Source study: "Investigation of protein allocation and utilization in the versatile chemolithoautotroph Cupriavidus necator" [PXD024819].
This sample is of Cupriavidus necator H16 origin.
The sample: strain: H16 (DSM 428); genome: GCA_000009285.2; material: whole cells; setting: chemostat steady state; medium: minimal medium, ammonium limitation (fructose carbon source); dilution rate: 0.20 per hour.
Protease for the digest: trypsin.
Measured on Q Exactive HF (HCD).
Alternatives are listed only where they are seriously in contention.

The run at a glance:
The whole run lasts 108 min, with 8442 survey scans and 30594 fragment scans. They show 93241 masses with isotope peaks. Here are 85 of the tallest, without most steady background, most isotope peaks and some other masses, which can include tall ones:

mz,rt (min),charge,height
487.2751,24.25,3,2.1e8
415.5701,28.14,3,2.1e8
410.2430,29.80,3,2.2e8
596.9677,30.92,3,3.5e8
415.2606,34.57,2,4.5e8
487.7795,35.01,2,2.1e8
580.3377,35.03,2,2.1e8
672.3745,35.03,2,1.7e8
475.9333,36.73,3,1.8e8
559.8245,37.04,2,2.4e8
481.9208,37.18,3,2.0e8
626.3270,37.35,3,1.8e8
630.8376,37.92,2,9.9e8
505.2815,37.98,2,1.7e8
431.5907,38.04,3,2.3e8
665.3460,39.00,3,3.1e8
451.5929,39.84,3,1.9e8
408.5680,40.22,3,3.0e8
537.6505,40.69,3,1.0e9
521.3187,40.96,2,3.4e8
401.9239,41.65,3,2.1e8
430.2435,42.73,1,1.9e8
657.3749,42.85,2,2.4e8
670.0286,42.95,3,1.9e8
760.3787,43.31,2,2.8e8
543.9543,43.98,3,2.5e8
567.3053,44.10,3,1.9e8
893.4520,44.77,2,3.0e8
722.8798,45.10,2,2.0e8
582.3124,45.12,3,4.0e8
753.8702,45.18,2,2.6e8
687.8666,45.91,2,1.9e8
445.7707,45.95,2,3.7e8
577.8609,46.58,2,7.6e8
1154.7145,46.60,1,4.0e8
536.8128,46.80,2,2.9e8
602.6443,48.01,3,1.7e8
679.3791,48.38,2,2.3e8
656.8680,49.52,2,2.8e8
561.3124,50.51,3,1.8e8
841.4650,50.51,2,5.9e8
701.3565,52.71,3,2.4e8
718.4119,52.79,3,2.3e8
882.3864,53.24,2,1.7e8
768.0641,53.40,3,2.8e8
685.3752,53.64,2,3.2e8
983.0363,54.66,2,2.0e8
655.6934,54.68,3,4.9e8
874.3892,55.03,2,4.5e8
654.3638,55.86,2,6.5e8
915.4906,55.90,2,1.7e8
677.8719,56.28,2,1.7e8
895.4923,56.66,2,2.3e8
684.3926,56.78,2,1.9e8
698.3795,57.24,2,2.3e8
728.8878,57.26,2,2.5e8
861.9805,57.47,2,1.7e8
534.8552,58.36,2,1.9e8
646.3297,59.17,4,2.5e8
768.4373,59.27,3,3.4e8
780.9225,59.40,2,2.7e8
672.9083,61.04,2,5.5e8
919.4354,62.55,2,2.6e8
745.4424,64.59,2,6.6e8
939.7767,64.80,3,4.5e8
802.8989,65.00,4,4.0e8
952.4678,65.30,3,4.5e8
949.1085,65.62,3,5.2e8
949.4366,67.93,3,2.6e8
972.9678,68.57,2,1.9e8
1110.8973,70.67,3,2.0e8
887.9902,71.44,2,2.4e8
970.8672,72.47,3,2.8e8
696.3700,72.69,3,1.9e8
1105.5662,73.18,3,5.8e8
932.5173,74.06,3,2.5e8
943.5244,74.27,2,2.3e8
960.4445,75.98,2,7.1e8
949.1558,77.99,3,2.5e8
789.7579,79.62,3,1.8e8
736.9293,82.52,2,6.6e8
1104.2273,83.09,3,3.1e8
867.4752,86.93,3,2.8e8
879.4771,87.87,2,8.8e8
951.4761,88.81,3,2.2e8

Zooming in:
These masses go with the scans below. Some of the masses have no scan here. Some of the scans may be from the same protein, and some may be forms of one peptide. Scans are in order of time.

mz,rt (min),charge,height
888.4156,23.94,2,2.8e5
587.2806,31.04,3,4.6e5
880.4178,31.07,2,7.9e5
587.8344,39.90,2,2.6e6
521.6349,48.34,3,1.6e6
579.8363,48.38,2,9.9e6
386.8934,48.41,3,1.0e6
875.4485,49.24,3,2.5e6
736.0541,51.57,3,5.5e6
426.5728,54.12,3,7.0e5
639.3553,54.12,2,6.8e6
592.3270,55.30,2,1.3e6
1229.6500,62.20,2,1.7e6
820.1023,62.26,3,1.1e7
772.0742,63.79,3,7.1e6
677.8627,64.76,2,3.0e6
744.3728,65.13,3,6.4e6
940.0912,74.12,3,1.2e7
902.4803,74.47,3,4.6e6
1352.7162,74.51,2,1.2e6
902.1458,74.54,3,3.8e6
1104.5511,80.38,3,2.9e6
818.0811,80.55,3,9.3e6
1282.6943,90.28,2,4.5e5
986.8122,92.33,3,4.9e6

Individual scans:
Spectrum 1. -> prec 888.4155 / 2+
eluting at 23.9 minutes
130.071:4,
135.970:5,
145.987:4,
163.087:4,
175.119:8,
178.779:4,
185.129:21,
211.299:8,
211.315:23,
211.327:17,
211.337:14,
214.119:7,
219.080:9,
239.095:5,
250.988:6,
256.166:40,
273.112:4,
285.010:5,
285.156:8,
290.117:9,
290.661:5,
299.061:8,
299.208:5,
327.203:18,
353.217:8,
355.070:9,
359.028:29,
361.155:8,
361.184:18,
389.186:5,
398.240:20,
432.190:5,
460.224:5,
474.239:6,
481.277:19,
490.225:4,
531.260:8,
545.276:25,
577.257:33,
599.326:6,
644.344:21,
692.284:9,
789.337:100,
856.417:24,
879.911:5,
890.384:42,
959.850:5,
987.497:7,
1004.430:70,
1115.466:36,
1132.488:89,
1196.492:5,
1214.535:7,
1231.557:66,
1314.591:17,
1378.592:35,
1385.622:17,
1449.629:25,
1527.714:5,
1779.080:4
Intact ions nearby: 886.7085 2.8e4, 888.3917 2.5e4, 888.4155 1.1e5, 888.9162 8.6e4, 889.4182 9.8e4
Assignments:
| m/z | ion |
|---|---|
| 175.119 | y1 +R |
| 361.184 | y3 +GE |
| 490.225 | y4 +E |
| 577.257 | y5 +S |
| 692.284 | y6 +D |
| 789.337 | y7 +P |
| 890.384 | y8 +T |
| 1004.430 | y9 +N |
| 1132.488 | y10 +Q |
| 1231.557 | y11 +V |
| 1378.592 | y12 +M[+15.9949] |
| 1449.629 | y13 +A |
| 185.129 | b2 +LA |
| 256.166 | b3 +A |
| 327.203 | b4 +A |
| 398.240 | b5 +A |
| 545.276 | b6 +M[+15.9949] |
| 644.344 | b7 +V |
| 987.497 | b10 +QNT |
| 1115.466 | y10-17 |
| 1214.535 | y11-17 |
| 1314.591 | y12-64 |
| 1385.622 | y13-64 |
| 1527.714 | y15-64 |
| 481.277 | b6-64 |
| 299.208 | a4 |
| 856.417 | prec-64(2+) |
| 879.911 | prec-17(2+) |
| 214.119 | internal AAA |
| 219.080 | internal AM[+15.9949] |
| 285.156 | internal AAAA |
| 290.117 | internal AAM[+15.9949] |
| 361.155 | internal AAAM[+15.9949] |
| 389.186 | internal AAM[+15.9949]V |
Leading candidate: LAAAAM[+15.9949]VQNTPDSEGER, near certain, 99%
Protein: 3-hydroxyacyl-CoA dehydrogenase (H16_A0602, Q0KE21)

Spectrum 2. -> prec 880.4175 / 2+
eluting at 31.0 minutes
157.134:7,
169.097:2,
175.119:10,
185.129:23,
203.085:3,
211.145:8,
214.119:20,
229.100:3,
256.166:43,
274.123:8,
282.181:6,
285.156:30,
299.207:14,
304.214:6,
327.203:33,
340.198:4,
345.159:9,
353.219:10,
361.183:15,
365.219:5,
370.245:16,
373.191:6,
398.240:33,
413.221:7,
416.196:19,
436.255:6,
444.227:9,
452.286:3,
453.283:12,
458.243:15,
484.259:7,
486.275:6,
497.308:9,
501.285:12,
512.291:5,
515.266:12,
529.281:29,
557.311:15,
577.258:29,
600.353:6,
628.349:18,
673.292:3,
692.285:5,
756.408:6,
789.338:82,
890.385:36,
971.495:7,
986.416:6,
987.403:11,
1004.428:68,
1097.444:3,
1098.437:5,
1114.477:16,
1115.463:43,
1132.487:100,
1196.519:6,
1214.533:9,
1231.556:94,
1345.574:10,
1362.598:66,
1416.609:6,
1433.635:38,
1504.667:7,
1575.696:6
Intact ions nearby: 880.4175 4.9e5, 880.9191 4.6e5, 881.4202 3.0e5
Compared with scan 1, this peptide measures about 16.00 Da lighter. The peaks in common include scan 1's y3, y5, y6, y7, y8, y9, y10 and y11. Shifted by that mass: that scan's b6 to 529.281, b7 to 628.349, b10 to 971.495, y12 to 1362.598, y13 to 1433.635.
Assignments:
| m/z | ion |
|---|---|
| 175.119 | y1 +R |
| 361.183 | y3 +GE |
| 577.258 | y5 +SE |
| 692.285 | y6 +D |
| 789.338 | y7 +P |
| 890.385 | y8 +T |
| 1004.428 | y9 +N |
| 1132.487 | y10 +Q |
| 1231.556 | y11 +V |
| 1362.598 | y12 +M |
| 1433.635 | y13 +A |
| 1504.667 | y14 +A |
| 1575.696 | y15 +A |
| 185.129 | b2 +LA |
| 256.166 | b3 +A |
| 327.203 | b4 +A |
| 398.240 | b5 +A |
| 529.281 | b6 +M |
| 628.349 | b7 +V |
| 756.408 | b8 +Q |
| 971.495 | b10 +NT |
| 986.416 | y9-18 |
| 987.403 | y9-17 |
| 1114.477 | y10-18 |
| 1115.463 | y10-17 |
| 1214.533 | y11-17 |
| 1345.574 | y12-17 |
| 673.292 | y12-17(2+) |
| 1416.609 | y13-17 |
| 157.134 | a2 |
| 299.207 | a4 |
| 370.245 | a5 |
| 501.285 | a6 |
| 600.353 | a7 |
| 203.085 | internal AM |
| 214.119 | internal AAA |
| 274.123 | internal AAM |
| 285.156 | internal AAAA |
| 345.159 | internal AAAM |
| 373.191 | internal AAMV |
Leading candidate: LAAAAMVQNTPDSEGER, near certain, 99%
Protein: 3-hydroxyacyl-CoA dehydrogenase (H16_A0602, Q0KE21)

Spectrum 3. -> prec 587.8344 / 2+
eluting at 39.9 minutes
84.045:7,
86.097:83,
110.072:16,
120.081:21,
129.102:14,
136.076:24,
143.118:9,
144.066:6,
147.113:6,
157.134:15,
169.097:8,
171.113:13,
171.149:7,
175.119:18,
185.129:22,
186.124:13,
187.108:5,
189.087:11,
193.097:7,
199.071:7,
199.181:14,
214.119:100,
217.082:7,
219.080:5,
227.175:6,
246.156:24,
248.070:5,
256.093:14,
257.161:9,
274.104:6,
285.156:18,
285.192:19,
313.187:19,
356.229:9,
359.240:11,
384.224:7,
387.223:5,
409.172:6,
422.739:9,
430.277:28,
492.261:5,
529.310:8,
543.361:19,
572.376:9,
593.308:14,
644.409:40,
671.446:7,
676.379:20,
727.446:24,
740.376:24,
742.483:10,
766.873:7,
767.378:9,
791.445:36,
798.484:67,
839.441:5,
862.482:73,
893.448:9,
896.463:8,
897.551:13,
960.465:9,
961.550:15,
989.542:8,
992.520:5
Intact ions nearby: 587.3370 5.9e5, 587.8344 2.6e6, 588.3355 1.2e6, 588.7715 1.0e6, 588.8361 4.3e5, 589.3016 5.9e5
Assignments:
| m/z | ion |
|---|---|
| 175.119 | y1 +R |
| 246.156 | y2 +A |
| 359.240 | y3 +I |
| 430.277 | y4 +A |
| 543.361 | y5 +L |
| 644.409 | y6 +T |
| 791.445 | y7 +M[+15.9949] |
| 862.482 | y8 +A |
| 961.550 | y9 +V |
| 214.119 | b3 +GGV |
| 313.187 | b4 +V |
| 384.224 | b5 +A |
| 727.446 | y7-64 |
| 387.223 | y7-18(2+) |
| 798.484 | y8-64 |
| 422.739 | y8-18(2+) |
| 897.551 | y9-64 |
| 186.124 | a3 |
| 285.192 | a4 |
| 356.229 | a5 |
| 143.118 | internal VA-28 |
| 157.134 | internal LA-28 |
| 171.113 | internal VA |
| 185.129 | internal LA |
| 219.080 | internal AM[+15.9949] |
| 86.097 | immonium L/I |
Leading candidate: GGVVAM[+15.9949]TLAIAR, near certain, 99%
Protein: 3-hydroxyacyl-CoA dehydrogenase (H16_A0602, Q0KE21)
Probable co-eluting peptide: DTGYFTIM[+15.9949]GR/2 at m/z 588.77, with b2 217.082, b3 274.104, y4 492.261, y5 593.308, y6 740.376, y8 960.465

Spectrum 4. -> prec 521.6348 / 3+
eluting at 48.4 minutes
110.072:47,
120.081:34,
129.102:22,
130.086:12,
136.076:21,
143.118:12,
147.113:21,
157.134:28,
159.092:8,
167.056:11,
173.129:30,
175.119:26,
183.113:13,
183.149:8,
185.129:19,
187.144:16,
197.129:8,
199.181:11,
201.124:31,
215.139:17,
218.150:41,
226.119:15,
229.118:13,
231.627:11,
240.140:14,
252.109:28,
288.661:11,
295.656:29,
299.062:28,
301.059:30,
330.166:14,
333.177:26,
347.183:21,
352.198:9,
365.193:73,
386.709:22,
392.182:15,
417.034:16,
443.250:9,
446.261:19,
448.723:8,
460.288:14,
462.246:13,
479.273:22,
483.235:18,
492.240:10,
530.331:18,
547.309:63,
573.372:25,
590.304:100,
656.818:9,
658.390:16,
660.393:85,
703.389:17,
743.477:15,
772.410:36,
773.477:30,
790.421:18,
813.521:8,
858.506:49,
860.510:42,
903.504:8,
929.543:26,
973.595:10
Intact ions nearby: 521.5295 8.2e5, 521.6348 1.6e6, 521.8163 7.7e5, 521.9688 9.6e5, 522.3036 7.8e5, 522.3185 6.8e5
Assignments:
| m/z | ion |
|---|---|
| 147.113 | y1 +K |
| 218.150 | y2 +A |
| 333.177 | y3 +D |
| 446.261 | y4 +L |
| 547.309 | y5 +T |
| 660.393 | y6 +L |
| 773.477 | y7 +I |
| 860.510 | y8 +S |
| 973.595 | y9 +L |
| 252.109 | b2 +HN |
| 365.193 | b3 +L |
| 462.246 | b4 +P |
| 231.627 | b4(2+) |
| 590.304 | b5 +Q |
| 295.656 | b5(2+) |
| 703.389 | b6 +L |
| 352.198 | b6(2+) |
| 790.421 | b7 +S |
| 903.504 | b8 +I |
| 129.102 | y1-18 |
| 130.086 | y1-17 |
| 201.124 | y2-17 |
| 347.183 | b3-18 |
| 772.410 | b7-18 |
| 386.709 | b7-18(2+) |
| 443.250 | b8-18(2+) |
| 187.144 | internal LT-28 |
| 197.129 | internal LT-18 |
| 215.139 | internal LT |
| 226.119 | internal PQ |
| 229.118 | internal LD |
| 330.166 | internal TLD |
| 110.072 | immonium H |
Leading candidate: HNLPQLSILTLDAK, near certain, 99%
Protein: Valine--tRNA ligase (valS, Q0K841)

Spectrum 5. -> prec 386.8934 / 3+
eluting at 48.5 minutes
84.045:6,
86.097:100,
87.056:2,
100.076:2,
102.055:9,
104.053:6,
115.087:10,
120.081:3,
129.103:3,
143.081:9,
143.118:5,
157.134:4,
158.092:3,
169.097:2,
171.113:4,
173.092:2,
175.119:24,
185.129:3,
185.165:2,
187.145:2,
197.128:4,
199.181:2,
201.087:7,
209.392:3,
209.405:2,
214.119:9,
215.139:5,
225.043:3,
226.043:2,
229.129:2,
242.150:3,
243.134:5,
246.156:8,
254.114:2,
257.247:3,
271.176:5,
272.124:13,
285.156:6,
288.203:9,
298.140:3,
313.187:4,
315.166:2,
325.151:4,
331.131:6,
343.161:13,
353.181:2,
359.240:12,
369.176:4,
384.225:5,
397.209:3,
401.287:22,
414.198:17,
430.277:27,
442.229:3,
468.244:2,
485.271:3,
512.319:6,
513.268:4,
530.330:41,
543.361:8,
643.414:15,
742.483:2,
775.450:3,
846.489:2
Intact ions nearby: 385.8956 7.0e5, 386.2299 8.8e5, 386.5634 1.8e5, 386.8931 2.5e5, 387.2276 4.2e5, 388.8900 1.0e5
Against scan 3, the neutral mass is about 16.00 Da lighter. Recurring here: that scan's b3, b4, b5, y1, y2, y3, y4 and y5. Moved by the same mass: scan 3's y7 to 775.450, y8 to 846.489.
Assignments:
| m/z | ion |
|---|---|
| 175.119 | y1 +R |
| 246.156 | y2 +A |
| 359.240 | y3 +I |
| 430.277 | y4 +A |
| 543.361 | y5 +L |
| 775.450 | y7 +MT |
| 846.489 | y8 +A |
| 214.119 | b3 +GGV |
| 313.187 | b4 +V |
| 384.225 | b5 +A |
| 158.092 | y1-17 |
| 229.129 | y2-17 |
| 87.056 | a2 |
| 143.118 | internal VA-28 |
| 157.134 | internal LA-28 |
| 171.113 | internal VA |
| 185.129 | internal LA |
| 187.145 | internal TL-28 |
| 197.128 | internal TL-18 |
| 215.139 | internal TL |
| 86.097 | immonium L/I |
| 104.053 | immonium M |
Leading candidate: GGVVAMTLAIAR, near certain, 99%
Protein: 3-hydroxyacyl-CoA dehydrogenase (H16_A0602, Q0KE21)
Probable co-eluting peptide: AAEAAVIEILR/3 at m/z 385.90, with b2 143.081, b3 272.124, y2 288.203, b4 343.161, y3 401.287, b5 414.198, b6 513.268, y4 530.330, y5 643.414, y6 742.483

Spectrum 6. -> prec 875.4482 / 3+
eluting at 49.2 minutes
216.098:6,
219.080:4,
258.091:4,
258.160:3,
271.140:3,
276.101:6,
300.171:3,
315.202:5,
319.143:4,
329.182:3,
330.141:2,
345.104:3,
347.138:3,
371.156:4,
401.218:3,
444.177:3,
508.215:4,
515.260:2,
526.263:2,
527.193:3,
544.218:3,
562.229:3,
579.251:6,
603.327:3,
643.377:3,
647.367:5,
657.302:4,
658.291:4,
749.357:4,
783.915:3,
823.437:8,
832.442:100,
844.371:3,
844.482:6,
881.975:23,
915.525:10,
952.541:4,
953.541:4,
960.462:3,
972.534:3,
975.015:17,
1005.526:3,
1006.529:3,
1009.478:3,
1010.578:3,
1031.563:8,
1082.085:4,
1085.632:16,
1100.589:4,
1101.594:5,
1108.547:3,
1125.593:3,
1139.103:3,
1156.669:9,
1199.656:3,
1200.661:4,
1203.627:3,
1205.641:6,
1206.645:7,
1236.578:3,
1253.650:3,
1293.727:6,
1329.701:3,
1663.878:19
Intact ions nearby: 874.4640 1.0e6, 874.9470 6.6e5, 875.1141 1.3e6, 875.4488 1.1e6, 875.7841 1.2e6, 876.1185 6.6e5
Assignments:
| m/z | ion |
|---|---|
| 844.482 | y7 |
| 915.525 | y8 +A |
| 1085.632 | y10 +GI |
| 1156.669 | y11 +A |
| 1293.727 | y12 +H |
| 647.367 | y12(2+) |
| 783.915 | y15(2+) +GTD |
| 1663.878 | y16 +P |
| 832.442 | y16(2+) |
| 881.975 | y17(2+) +V |
| 975.015 | y18(2+) +W |
| 1031.563 | y19(2+) +L |
| 1082.085 | y20(2+) +T |
| 1139.103 | y21(2+) +N |
| 219.080 | b2 +MS |
| 276.101 | b3 +G |
| 347.138 | b4 +A |
| 562.229 | b6 +NT |
| 960.462 | b9 +LWV |
| 823.437 | y16-18(2+) |
| 258.091 | b3-18 |
| 544.218 | b6-18 |
| 657.302 | b7-18 |
| 658.291 | b7-17 |
| 844.371 | b8-17 |
| 319.143 | a4 |
| 216.098 | internal NT |
| 300.171 | internal LW |
| 329.182 | internal NTL |
| 330.141 | internal SGAN |
| 371.156 | internal PGTD |
| 401.218 | internal TLW |
| 508.215 | internal PGTDH |
| 515.260 | internal NTLW |
| 579.251 | internal PGTDHA |
Leading candidate: MSGANTLWVPGTDHAGIATQIVVER isolated at M+1, very likely, 95%; or M[+15.9949]AGANTLWVPGTDHAGIATQIVVER isolated at M+1, long shot, 5%
The fragments do not clearly separate these candidates.
Protein: Valine--tRNA ligase (valS, Q0K841)

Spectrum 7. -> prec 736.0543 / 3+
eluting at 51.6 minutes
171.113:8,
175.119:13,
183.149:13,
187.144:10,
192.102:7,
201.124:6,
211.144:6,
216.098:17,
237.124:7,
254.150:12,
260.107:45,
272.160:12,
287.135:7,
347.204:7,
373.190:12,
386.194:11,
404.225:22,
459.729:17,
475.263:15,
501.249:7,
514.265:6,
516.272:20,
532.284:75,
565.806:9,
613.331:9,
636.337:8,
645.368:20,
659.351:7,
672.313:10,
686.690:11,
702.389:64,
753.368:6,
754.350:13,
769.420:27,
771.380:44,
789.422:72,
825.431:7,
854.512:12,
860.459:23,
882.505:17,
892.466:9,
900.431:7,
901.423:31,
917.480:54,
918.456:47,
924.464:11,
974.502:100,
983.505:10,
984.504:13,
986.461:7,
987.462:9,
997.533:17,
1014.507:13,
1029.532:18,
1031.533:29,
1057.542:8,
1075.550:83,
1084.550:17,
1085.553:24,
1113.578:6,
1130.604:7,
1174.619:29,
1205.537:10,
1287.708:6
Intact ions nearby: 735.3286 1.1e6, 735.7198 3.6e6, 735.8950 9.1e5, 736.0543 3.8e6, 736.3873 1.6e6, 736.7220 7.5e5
Assignments:
| m/z | ion |
|---|---|
| 175.119 | y1 +R |
| 347.204 | y3 +TA |
| 404.225 | y4 +G |
| 475.263 | y5 +A |
| 532.284 | y6 +G |
| 645.368 | y7 +L |
| 702.389 | y8 +G |
| 789.422 | y9 +S |
| 860.459 | y10 +A |
| 917.480 | y11 +G |
| 974.502 | y12 +G |
| 1075.550 | y13 +T |
| 1174.619 | y14 +V |
| 1287.708 | y15 +I |
| 260.107 | b2 +MQ |
| 373.190 | b3 +I |
| 501.249 | b4 +Q |
| 672.313 | b6 +GN |
| 771.380 | b7 +V |
| 918.456 | b8 +F |
| 1031.533 | b9 +I |
| 1130.604 | b10 +V |
| 1057.542 | y13-18 |
| 753.368 | b7-18 |
| 754.350 | b7-17 |
| 901.423 | b8-17 |
| 1014.507 | b9-17 |
| 1113.578 | b10-17 |
| 171.113 | internal GL |
| 201.124 | internal VT |
| 216.098 | internal TGG |
| 287.135 | internal TGGA |
Leading candidate: MQIQGNVFIVTGGASGLGAGTAR isolated at M+1, near certain, 99%
Protein: 3-hydroxyacyl-CoA dehydrogenase (H16_A0602, Q0KE21)

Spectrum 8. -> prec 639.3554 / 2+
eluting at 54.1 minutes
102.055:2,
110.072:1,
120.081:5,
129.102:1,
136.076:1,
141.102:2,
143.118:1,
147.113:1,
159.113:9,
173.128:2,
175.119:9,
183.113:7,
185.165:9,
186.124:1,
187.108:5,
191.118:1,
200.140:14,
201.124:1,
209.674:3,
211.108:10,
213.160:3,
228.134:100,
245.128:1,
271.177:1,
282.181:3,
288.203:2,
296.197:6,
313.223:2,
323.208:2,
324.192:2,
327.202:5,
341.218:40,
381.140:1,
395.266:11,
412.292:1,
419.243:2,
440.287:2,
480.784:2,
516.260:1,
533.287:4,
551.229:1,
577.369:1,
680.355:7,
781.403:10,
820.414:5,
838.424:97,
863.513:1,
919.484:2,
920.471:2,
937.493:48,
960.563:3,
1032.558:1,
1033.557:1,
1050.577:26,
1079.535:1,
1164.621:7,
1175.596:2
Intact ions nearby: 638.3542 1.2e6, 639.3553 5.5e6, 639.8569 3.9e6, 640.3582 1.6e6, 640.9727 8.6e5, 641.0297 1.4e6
Assignments:
| m/z | ion |
|---|---|
| 175.119 | y1 +R |
| 288.203 | y2 +I |
| 419.243 | y3 +M |
| 533.287 | y4 +N |
| 680.355 | y5 +F |
| 781.403 | y6 +T |
| 838.424 | y7 +G |
| 937.493 | y8 +V |
| 1050.577 | y9 +L |
| 1164.621 | y10 +N |
| 228.134 | b2 +IN |
| 341.218 | b3 +L |
| 440.287 | b4 +V |
| 271.177 | y2-17 |
| 516.260 | y4-17 |
| 820.414 | y7-18 |
| 919.484 | y8-18 |
| 920.471 | y8-17 |
| 1032.558 | y9-18 |
| 1033.557 | y9-17 |
| 211.108 | b2-17 |
| 323.208 | b3-18 |
| 324.192 | b3-17 |
| 200.140 | a2 |
| 313.223 | a3 |
| 412.292 | a4 |
| 185.165 | internal LV-28 |
| 213.160 | internal LV |
| 327.202 | internal NLV |
| 120.081 | immonium F |
Leading candidate: INLVGTFNMIR, near certain, 99%
Protein: 3-hydroxyacyl-CoA dehydrogenase (H16_A0602, Q0KE21)

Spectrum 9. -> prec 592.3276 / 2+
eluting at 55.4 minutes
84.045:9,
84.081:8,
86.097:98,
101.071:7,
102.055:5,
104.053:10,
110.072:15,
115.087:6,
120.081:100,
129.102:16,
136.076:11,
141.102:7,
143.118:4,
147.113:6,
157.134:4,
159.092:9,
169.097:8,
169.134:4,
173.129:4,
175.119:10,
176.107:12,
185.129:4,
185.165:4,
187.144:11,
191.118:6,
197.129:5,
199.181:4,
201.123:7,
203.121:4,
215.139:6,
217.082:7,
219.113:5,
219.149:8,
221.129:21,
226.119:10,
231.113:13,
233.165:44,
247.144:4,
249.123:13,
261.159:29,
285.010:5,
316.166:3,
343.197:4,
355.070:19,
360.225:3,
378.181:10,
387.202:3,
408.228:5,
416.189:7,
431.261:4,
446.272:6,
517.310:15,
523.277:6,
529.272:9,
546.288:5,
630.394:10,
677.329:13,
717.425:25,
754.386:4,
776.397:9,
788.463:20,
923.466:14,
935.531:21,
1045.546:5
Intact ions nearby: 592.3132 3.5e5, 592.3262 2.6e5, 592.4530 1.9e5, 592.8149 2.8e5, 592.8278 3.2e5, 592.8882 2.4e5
Assignments:
| m/z | ion |
|---|---|
| 175.119 | y1 +R |
| 446.272 | y4 +TLG |
| 517.310 | y5 +A |
| 630.394 | y6 +L |
| 717.425 | y7 +S |
| 788.463 | y8 +A |
| 935.531 | y9 +F |
| 249.123 | b2 +FT |
| 231.113 | b2-18 |
| 378.181 | b3-18 |
| 221.129 | a2 |
| 157.134 | internal LA-28 |
| 173.129 | internal SL-28 |
| 185.129 | internal LA |
| 187.144 | internal TL-28 |
| 191.118 | internal FA-28 |
| 197.129 | internal TL-18 |
| 201.123 | internal SL |
| 215.139 | internal TL |
| 219.113 | internal FA |
| 343.197 | internal ASLA |
| 86.097 | immonium L/I |
| 120.081 | immonium F |
Leading candidate: FTFASLATLGR, near certain, 99%
Protein: Valine--tRNA ligase (valS, Q0K841)

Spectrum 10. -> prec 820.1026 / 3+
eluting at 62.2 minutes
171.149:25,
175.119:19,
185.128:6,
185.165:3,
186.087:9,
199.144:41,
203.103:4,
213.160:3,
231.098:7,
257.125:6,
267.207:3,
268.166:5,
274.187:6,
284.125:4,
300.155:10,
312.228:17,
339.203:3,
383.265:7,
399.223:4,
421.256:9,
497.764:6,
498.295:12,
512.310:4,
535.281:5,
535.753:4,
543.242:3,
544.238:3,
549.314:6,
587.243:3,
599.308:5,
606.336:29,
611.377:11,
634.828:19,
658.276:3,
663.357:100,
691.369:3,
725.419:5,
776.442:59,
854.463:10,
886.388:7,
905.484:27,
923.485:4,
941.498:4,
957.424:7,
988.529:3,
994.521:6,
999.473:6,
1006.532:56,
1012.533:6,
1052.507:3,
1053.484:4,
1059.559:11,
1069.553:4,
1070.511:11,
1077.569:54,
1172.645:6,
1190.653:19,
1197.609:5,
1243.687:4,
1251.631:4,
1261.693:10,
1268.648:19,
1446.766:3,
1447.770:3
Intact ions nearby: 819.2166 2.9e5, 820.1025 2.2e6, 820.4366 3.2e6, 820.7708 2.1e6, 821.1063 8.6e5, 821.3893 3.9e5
Assignments:
| m/z | ion |
|---|---|
| 175.119 | y1 +R |
| 274.187 | y2 +V |
| 421.256 | y3 +F |
| 549.314 | y4 +Q |
| 606.336 | y5 +G |
| 663.357 | y6 +G |
| 776.442 | y7 +L |
| 905.484 | y8 +E |
| 1006.532 | y9 +T |
| 1077.569 | y10 +A |
| 1190.653 | y11 +L |
| 1261.693 | y12 +A |
| 1446.766 | y14 +GQ |
| 199.144 | b2 +VV |
| 312.228 | b3 +I |
| 383.265 | b4 +A |
| 498.295 | b5 +D |
| 611.377 | b6 +L |
| 725.419 | b7 +N |
| 854.463 | b8 +E |
| 941.498 | b9 +S |
| 1012.533 | b10 +A |
| 1069.553 | b11 +G |
| 1197.609 | b12 +Q |
| 1268.648 | b13 +A |
| 988.529 | y9-18 |
| 1059.559 | y10-18 |
| 1172.645 | y11-18 |
| 1243.687 | y12-18 |
| 923.485 | b9-18 |
| 994.521 | b10-18 |
| 1251.631 | b13-17 |
| 171.149 | a2 |
| 185.128 | internal IA |
| 185.165 | internal VI-28 |
| 186.087 | internal GQ |
| 203.103 | internal TE-28 |
| 213.160 | internal VI |
| 231.098 | internal TE |
| 257.125 | internal AGQ |
| 300.155 | internal IAD |
| 399.223 | internal VIAD |
| 1447.770 | y14 iso1 |
Leading candidate: VVIADLNESAGQALATELGGQFVR, near certain, 99%
Protein: 3-hydroxyacyl-CoA dehydrogenase (H16_A0602, Q0KE21)

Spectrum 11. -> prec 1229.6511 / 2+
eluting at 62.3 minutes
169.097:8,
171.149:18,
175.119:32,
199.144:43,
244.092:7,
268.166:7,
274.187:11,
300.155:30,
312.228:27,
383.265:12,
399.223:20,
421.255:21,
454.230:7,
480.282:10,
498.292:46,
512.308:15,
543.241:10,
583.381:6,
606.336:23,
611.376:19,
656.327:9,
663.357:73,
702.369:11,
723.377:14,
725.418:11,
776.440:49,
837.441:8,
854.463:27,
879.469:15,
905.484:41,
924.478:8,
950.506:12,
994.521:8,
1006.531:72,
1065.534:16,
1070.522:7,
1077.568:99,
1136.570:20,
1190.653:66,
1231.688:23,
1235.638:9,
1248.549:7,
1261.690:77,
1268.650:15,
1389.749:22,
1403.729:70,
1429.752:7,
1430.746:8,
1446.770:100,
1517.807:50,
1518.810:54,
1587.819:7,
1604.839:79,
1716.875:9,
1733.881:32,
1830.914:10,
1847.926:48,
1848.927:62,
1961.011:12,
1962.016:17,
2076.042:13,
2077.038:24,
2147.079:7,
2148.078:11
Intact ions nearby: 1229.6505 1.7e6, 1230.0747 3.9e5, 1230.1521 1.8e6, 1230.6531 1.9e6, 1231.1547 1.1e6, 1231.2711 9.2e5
Same neutral mass as scan 10, in a different charge state and at about the same time. The peaks in common include scan 10's y6, y7, y8, y9, y10, y11, y12 and y14.
Assignments:
| m/z | ion |
|---|---|
| 175.119 | y1 +R |
| 274.187 | y2 +V |
| 421.255 | y3 +F |
| 606.336 | y5 +GQ |
| 663.357 | y6 +G |
| 776.440 | y7 +L |
| 905.484 | y8 +E |
| 1006.531 | y9 +T |
| 1077.568 | y10 +A |
| 1190.653 | y11 +L |
| 1261.690 | y12 +A |
| 1389.749 | y13 +Q |
| 1446.770 | y14 +G |
| 1517.807 | y15 +A |
| 1604.839 | y16 +S |
| 1733.881 | y17 +E |
| 1847.926 | y18 +N |
| 1961.011 | y19 +L |
| 2076.042 | y20 +D |
| 2147.079 | y21 +A |
| 199.144 | b2 +VV |
| 312.228 | b3 +I |
| 383.265 | b4 +A |
| 498.292 | b5 +D |
| 611.376 | b6 +L |
| 725.418 | b7 +N |
| 854.463 | b8 +E |
| 1268.650 | b13 |
| 1429.752 | y14-17 |
| 1587.819 | y16-17 |
| 1830.914 | y18-17 |
| 1065.534 | y21-17(2+) |
| 480.282 | b5-18 |
| 837.441 | b8-17 |
| 994.521 | b10-18 |
| 171.149 | a2 |
| 583.381 | a6 |
| 244.092 | internal NE |
| 300.155 | internal IAD |
| 399.223 | internal VIAD |
| 1430.746 | y14-17 iso1 |
| 1518.810 | y15 iso1 |
| 1848.927 | y18 iso1 |
| 1962.016 | y19 iso1 |
| 2077.038 | y20 iso1 |
| 2148.078 | y21 iso1 |
Leading candidate: VVIADLNESAGQALATELGGQFVR, near certain, 99%
Protein: 3-hydroxyacyl-CoA dehydrogenase (H16_A0602, Q0KE21)

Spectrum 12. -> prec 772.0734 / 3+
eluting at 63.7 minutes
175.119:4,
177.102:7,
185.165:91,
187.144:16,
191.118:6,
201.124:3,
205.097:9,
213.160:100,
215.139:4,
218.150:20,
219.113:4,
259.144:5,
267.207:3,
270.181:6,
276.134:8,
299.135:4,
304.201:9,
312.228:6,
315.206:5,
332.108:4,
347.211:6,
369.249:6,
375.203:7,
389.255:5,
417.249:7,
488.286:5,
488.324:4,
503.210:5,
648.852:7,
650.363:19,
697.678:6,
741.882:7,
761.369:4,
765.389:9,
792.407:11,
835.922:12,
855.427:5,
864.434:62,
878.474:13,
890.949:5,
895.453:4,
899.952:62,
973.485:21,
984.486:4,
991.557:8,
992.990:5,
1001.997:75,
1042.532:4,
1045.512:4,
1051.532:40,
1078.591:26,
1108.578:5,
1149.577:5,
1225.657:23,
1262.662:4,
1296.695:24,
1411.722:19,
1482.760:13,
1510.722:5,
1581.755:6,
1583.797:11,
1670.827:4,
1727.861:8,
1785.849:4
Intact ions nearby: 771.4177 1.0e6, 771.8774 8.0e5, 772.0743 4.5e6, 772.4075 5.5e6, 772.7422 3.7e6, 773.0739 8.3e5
Assignments:
| m/z | ion |
|---|---|
| 218.150 | y2 +AK |
| 650.363 | y5 +RFE |
| 765.389 | y6 +D |
| 878.474 | y7 +L |
| 991.557 | y8 +L |
| 1078.591 | y9 +S |
| 1225.657 | y10 +F |
| 1296.695 | y11 +A |
| 648.852 | y11(2+) |
| 1411.722 | y12 +D |
| 1482.760 | y13 +A |
| 741.882 | y13(2+) |
| 1583.797 | y14 +T |
| 792.407 | y14(2+) |
| 1670.827 | y15 +S |
| 835.922 | y15(2+) |
| 1727.861 | y16 +G |
| 864.434 | y16(2+) |
| 899.952 | y17(2+) +A |
| 973.485 | y18(2+) +F |
| 1001.997 | y19(2+) +G |
| 1051.532 | y20(2+) +V |
| 213.160 | b2 +VL |
| 312.228 | b3 +V |
| 369.249 | b4 +G |
| 201.124 | y2-17 |
| 855.427 | y16-18(2+) |
| 890.949 | y17-18(2+) |
| 992.990 | y19-18(2+) |
| 1042.532 | y20-18(2+) |
| 185.165 | a2 |
| 177.102 | internal GF-28 |
| 191.118 | internal FA-28 |
| 205.097 | internal GF |
| 219.113 | internal FA |
| 270.181 | internal LVG |
| 276.134 | internal GFA |
| 375.203 | internal VGFA |
| 417.249 | internal LVGF |
Leading candidate: VLVGFAGSTADAFSLLDRFEAK, near certain, 99%
Protein: ATP-dependent protease subunit HslV (hslV, Q0KF70)

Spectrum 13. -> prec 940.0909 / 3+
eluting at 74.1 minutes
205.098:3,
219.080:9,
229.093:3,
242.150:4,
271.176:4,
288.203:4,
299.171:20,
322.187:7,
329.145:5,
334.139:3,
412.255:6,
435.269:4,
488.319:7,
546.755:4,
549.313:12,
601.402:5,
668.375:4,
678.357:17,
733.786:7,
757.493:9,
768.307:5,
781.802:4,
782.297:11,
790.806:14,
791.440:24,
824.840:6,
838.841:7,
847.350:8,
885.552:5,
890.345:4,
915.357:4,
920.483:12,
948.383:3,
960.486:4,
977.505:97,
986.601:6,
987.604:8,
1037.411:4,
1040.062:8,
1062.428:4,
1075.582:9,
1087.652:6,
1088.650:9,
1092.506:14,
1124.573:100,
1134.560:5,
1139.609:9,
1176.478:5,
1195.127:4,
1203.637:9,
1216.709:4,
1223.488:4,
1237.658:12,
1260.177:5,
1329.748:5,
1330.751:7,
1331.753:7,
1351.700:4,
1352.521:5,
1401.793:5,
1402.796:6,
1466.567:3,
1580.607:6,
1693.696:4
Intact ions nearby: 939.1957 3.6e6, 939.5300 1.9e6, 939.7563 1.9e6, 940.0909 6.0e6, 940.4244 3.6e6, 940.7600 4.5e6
Assignments: -
Leading candidate: unknown

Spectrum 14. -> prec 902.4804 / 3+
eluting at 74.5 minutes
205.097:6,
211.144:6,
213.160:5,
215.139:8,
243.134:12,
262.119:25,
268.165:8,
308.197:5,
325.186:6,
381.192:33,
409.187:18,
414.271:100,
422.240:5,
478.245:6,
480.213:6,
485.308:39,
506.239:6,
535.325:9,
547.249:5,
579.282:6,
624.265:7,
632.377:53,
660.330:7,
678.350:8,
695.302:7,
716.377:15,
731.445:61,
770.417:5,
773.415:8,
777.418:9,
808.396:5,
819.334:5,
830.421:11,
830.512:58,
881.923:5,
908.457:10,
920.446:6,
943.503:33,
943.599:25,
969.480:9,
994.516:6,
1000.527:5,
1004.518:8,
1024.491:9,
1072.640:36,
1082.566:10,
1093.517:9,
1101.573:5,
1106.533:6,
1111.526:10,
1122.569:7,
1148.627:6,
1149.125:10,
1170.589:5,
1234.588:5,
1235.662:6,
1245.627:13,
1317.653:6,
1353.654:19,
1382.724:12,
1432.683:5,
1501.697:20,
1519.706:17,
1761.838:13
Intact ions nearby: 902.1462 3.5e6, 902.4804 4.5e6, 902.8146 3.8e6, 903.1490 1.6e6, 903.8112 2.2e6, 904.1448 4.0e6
Assignments:
| m/z | ion |
|---|---|
| 414.271 | y4 |
| 485.308 | y5 +A |
| 632.377 | y6 +F |
| 731.445 | y7 +V |
| 830.512 | y8 +V |
| 943.599 | y9 +I |
| 1072.640 | y10 +E |
| 1148.627 | y22(2+) |
| 205.097 | b2 +FG |
| 262.119 | b3 +G |
| 409.187 | b4 +F |
| 506.239 | b5 +P |
| 716.377 | b7 +PL |
| 830.421 | b8 +N |
| 943.503 | b9 +I |
| 1000.527 | b10 +G |
| 1101.573 | b11 +T |
| 1317.653 | b13 +TD |
| 1432.683 | b14 +D |
| 1519.706 | b15 +S |
| 1761.838 | b17 +IE |
| 1501.697 | b15-18 |
| 381.192 | a4 |
| 478.245 | a5 |
| 211.144 | internal PL |
| 213.160 | internal IV |
| 215.139 | internal IE-28 |
| 243.134 | internal IE |
| 268.165 | internal PGI |
| 308.197 | internal PPL |
| 325.186 | internal PLN |
| 422.240 | internal PPLN |
| 535.325 | internal PPLNI |
| 1149.125 | y22(2+) iso1 |
Leading candidate: FGGFPPLNIGTTDDSIEIVVFAPGIK isolated at M+1, near certain, 99%
Protein: Hsp20/alpha crystallin family protein (ibpA1, Q0KBR3)

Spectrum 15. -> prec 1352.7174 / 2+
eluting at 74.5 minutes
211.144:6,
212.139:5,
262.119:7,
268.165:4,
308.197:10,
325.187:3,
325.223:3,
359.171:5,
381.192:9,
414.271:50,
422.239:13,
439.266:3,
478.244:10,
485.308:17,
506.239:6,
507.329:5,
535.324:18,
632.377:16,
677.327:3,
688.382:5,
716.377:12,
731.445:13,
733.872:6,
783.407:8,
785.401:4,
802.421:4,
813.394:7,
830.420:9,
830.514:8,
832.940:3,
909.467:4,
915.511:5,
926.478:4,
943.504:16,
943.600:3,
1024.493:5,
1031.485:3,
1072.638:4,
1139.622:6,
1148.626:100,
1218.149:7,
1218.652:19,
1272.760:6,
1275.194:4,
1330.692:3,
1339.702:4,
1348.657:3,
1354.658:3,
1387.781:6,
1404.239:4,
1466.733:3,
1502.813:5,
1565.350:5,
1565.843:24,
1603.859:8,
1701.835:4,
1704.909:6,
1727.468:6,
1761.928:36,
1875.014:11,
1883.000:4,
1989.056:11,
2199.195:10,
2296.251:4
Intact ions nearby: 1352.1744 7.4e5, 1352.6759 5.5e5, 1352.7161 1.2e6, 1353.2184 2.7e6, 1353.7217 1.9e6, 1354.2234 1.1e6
Assignments:
| m/z | ion |
|---|---|
| 414.271 | y4 |
| 485.308 | y5 +A |
| 632.377 | y6 +F |
| 731.445 | y7 +V |
| 830.514 | y8 +V |
| 943.600 | y9 +I |
| 1072.638 | y10 +E |
| 1272.760 | y12 +SI |
| 1387.781 | y13 +D |
| 1502.813 | y14 +D |
| 1603.859 | y15 +T |
| 1704.909 | y16 +T |
| 1761.928 | y17 +G |
| 1875.014 | y18 +I |
| 1989.056 | y19 +N |
| 2199.195 | y21 +PL |
| 2296.251 | y22 +P |
| 1148.626 | y22(2+) |
| 262.119 | b3 +FGG |
| 506.239 | b5 +FP |
| 716.377 | b7 +PL |
| 830.420 | b8 +N |
| 943.504 | b9 +I |
| 1139.622 | y22-18(2+) |
| 813.394 | b8-17 |
| 926.478 | b9-17 |
| 478.244 | a5 |
| 688.382 | a7 |
| 802.421 | a8 |
| 915.511 | a9 |
| 211.144 | internal PL |
| 268.165 | internal PGI |
| 308.197 | internal PPL |
| 325.187 | internal PLN |
| 359.171 | internal GGFP |
| 422.239 | internal PPLN |
| 535.324 | internal PPLNI |
Leading candidate: FGGFPPLNIGTTDDSIEIVVFAPGIK, near certain, 99%
Protein: Hsp20/alpha crystallin family protein (ibpA1, Q0KBR3)

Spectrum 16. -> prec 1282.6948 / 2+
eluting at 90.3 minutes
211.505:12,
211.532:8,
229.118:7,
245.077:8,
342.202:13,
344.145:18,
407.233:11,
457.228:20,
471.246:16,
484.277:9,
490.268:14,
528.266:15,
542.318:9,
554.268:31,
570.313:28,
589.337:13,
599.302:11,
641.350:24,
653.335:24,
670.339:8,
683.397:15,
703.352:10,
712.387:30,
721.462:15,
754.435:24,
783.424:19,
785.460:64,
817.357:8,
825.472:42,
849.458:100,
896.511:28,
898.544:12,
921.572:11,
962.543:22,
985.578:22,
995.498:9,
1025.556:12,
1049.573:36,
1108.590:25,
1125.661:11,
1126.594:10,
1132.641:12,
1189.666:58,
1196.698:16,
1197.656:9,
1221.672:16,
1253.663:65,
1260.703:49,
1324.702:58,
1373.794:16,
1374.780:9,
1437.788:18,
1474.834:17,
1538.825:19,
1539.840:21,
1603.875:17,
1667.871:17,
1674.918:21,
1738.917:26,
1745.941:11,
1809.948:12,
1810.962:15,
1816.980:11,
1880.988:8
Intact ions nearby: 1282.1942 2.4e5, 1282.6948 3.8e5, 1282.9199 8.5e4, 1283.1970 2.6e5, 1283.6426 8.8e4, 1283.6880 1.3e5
Assignments: -
Leading candidate: no reliable match

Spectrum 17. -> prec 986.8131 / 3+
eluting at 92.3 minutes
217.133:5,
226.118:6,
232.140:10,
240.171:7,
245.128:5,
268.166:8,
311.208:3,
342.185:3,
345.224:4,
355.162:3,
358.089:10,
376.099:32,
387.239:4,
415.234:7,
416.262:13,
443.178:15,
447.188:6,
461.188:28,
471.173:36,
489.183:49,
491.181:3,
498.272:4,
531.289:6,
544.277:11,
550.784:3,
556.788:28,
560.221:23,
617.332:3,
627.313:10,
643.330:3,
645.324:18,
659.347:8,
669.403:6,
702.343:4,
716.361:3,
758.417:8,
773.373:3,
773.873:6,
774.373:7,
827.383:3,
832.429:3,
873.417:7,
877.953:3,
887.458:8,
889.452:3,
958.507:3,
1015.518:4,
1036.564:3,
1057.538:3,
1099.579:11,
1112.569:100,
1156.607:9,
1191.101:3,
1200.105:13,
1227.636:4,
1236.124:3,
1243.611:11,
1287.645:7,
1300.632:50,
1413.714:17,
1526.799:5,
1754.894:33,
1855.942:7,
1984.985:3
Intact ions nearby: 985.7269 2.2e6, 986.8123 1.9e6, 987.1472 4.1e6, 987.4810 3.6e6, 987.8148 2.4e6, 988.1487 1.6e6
Assignments:
| m/z | ion |
|---|---|
| 232.140 | y2 +GR |
| 345.224 | y3 +L |
| 416.262 | y4 +A |
| 531.289 | y5 +D |
| 659.347 | y6 +Q |
| 758.417 | y7 +V |
| 887.458 | y8 +E |
| 1015.518 | y9 +Q |
| 1112.569 | y10 +P |
| 556.788 | y10(2+) |
| 1243.611 | y11 +M |
| 1300.632 | y12 +G |
| 1413.714 | y13 +L |
| 1526.799 | y14 +L |
| 1754.894 | y16 +PM |
| 877.953 | y16(2+) |
| 1855.942 | y17 +T |
| 1984.985 | y18 +E |
| 1200.105 | y22(2+) |
| 376.099 | b3 +C[+39.9949]MT |
| 489.183 | b4 +I |
| 560.221 | b5 +A |
| 827.383 | b8 +PGI |
| 1191.101 | y22-18(2+) |
| 358.089 | b3-18 |
| 471.173 | b4-18 |
| 461.188 | a4 |
| 226.118 | internal PQ |
| 268.166 | internal PGI |
| 342.185 | internal PML |
| 355.162 | internal PQE |
| 415.234 | internal PGIF |
| 544.277 | internal PGIFE |
| 643.330 | internal PMLLGM |
| 645.324 | internal PGIFET |
Leading candidate: C[+39.9949]MTIAPGIFETPMLLGMPQEVQDALGR, likely, 70%
Protein: 3-hydroxyacyl-CoA dehydrogenase (H16_A0602, Q0KE21), if the peptide is right

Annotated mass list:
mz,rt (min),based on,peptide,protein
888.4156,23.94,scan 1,LAAAAM[+15.9949]VQNTPDSEGER,3-hydroxyacyl-CoA dehydrogenase (Q0KE21)
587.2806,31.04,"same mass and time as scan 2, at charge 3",LAAAAMVQNTPDSEGER,3-hydroxyacyl-CoA dehydrogenase (Q0KE21)
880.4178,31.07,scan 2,LAAAAMVQNTPDSEGER,3-hydroxyacyl-CoA dehydrogenase (Q0KE21)
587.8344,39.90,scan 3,GGVVAM[+15.9949]TLAIAR,3-hydroxyacyl-CoA dehydrogenase (Q0KE21)
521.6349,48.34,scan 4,HNLPQLSILTLDAK,valS
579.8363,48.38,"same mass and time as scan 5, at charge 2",GGVVAMTLAIAR,3-hydroxyacyl-CoA dehydrogenase (Q0KE21)
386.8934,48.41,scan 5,GGVVAMTLAIAR,3-hydroxyacyl-CoA dehydrogenase (Q0KE21)
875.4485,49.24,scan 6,MSGANTLWVPGTDHAGIATQIVVER isolated at M+1,valS
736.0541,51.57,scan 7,MQIQGNVFIVTGGASGLGAGTAR isolated at M+1,3-hydroxyacyl-CoA dehydrogenase (Q0KE21)
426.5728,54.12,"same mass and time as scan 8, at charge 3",INLVGTFNMIR,3-hydroxyacyl-CoA dehydrogenase (Q0KE21)
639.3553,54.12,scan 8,INLVGTFNMIR,3-hydroxyacyl-CoA dehydrogenase (Q0KE21)
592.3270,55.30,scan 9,FTFASLATLGR,valS
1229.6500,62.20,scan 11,VVIADLNESAGQALATELGGQFVR,3-hydroxyacyl-CoA dehydrogenase (Q0KE21)
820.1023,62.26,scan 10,VVIADLNESAGQALATELGGQFVR,3-hydroxyacyl-CoA dehydrogenase (Q0KE21)
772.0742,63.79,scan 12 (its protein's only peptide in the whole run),VLVGFAGSTADAFSLLDRFEAK,hslV (rests on one peptide)
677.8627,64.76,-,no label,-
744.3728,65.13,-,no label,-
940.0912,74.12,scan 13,no label,-
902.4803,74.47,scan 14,FGGFPPLNIGTTDDSIEIVVFAPGIK isolated at M+1,ibpA1
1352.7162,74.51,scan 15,FGGFPPLNIGTTDDSIEIVVFAPGIK,ibpA1
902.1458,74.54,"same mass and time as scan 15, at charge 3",FGGFPPLNIGTTDDSIEIVVFAPGIK,ibpA1
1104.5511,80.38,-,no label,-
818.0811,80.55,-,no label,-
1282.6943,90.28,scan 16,no label,-
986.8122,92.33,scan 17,C[+39.9949]MTIAPGIFETPMLLGMPQEVQDALGR (uncertain),"3-hydroxyacyl-CoA dehydrogenase (Q0KE21), if the peptide is right"

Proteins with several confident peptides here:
- Scans 1, 2, 3, 5, 7, 8, 10 and 11: 5 peptides of 3-hydroxyacyl-CoA dehydrogenase (H16_A0602, Q0KE21). These scans cover residues 1-23, 32-55, 110-137 and 163-174 of its 252 residues. Scan 17 may belong here too.
- Scans 4, 6 and 9: 3 peptides of Valine--tRNA ligase (valS, Q0K841). These scans cover residues 75-99, 298-311 and 611-621 of its 955 residues.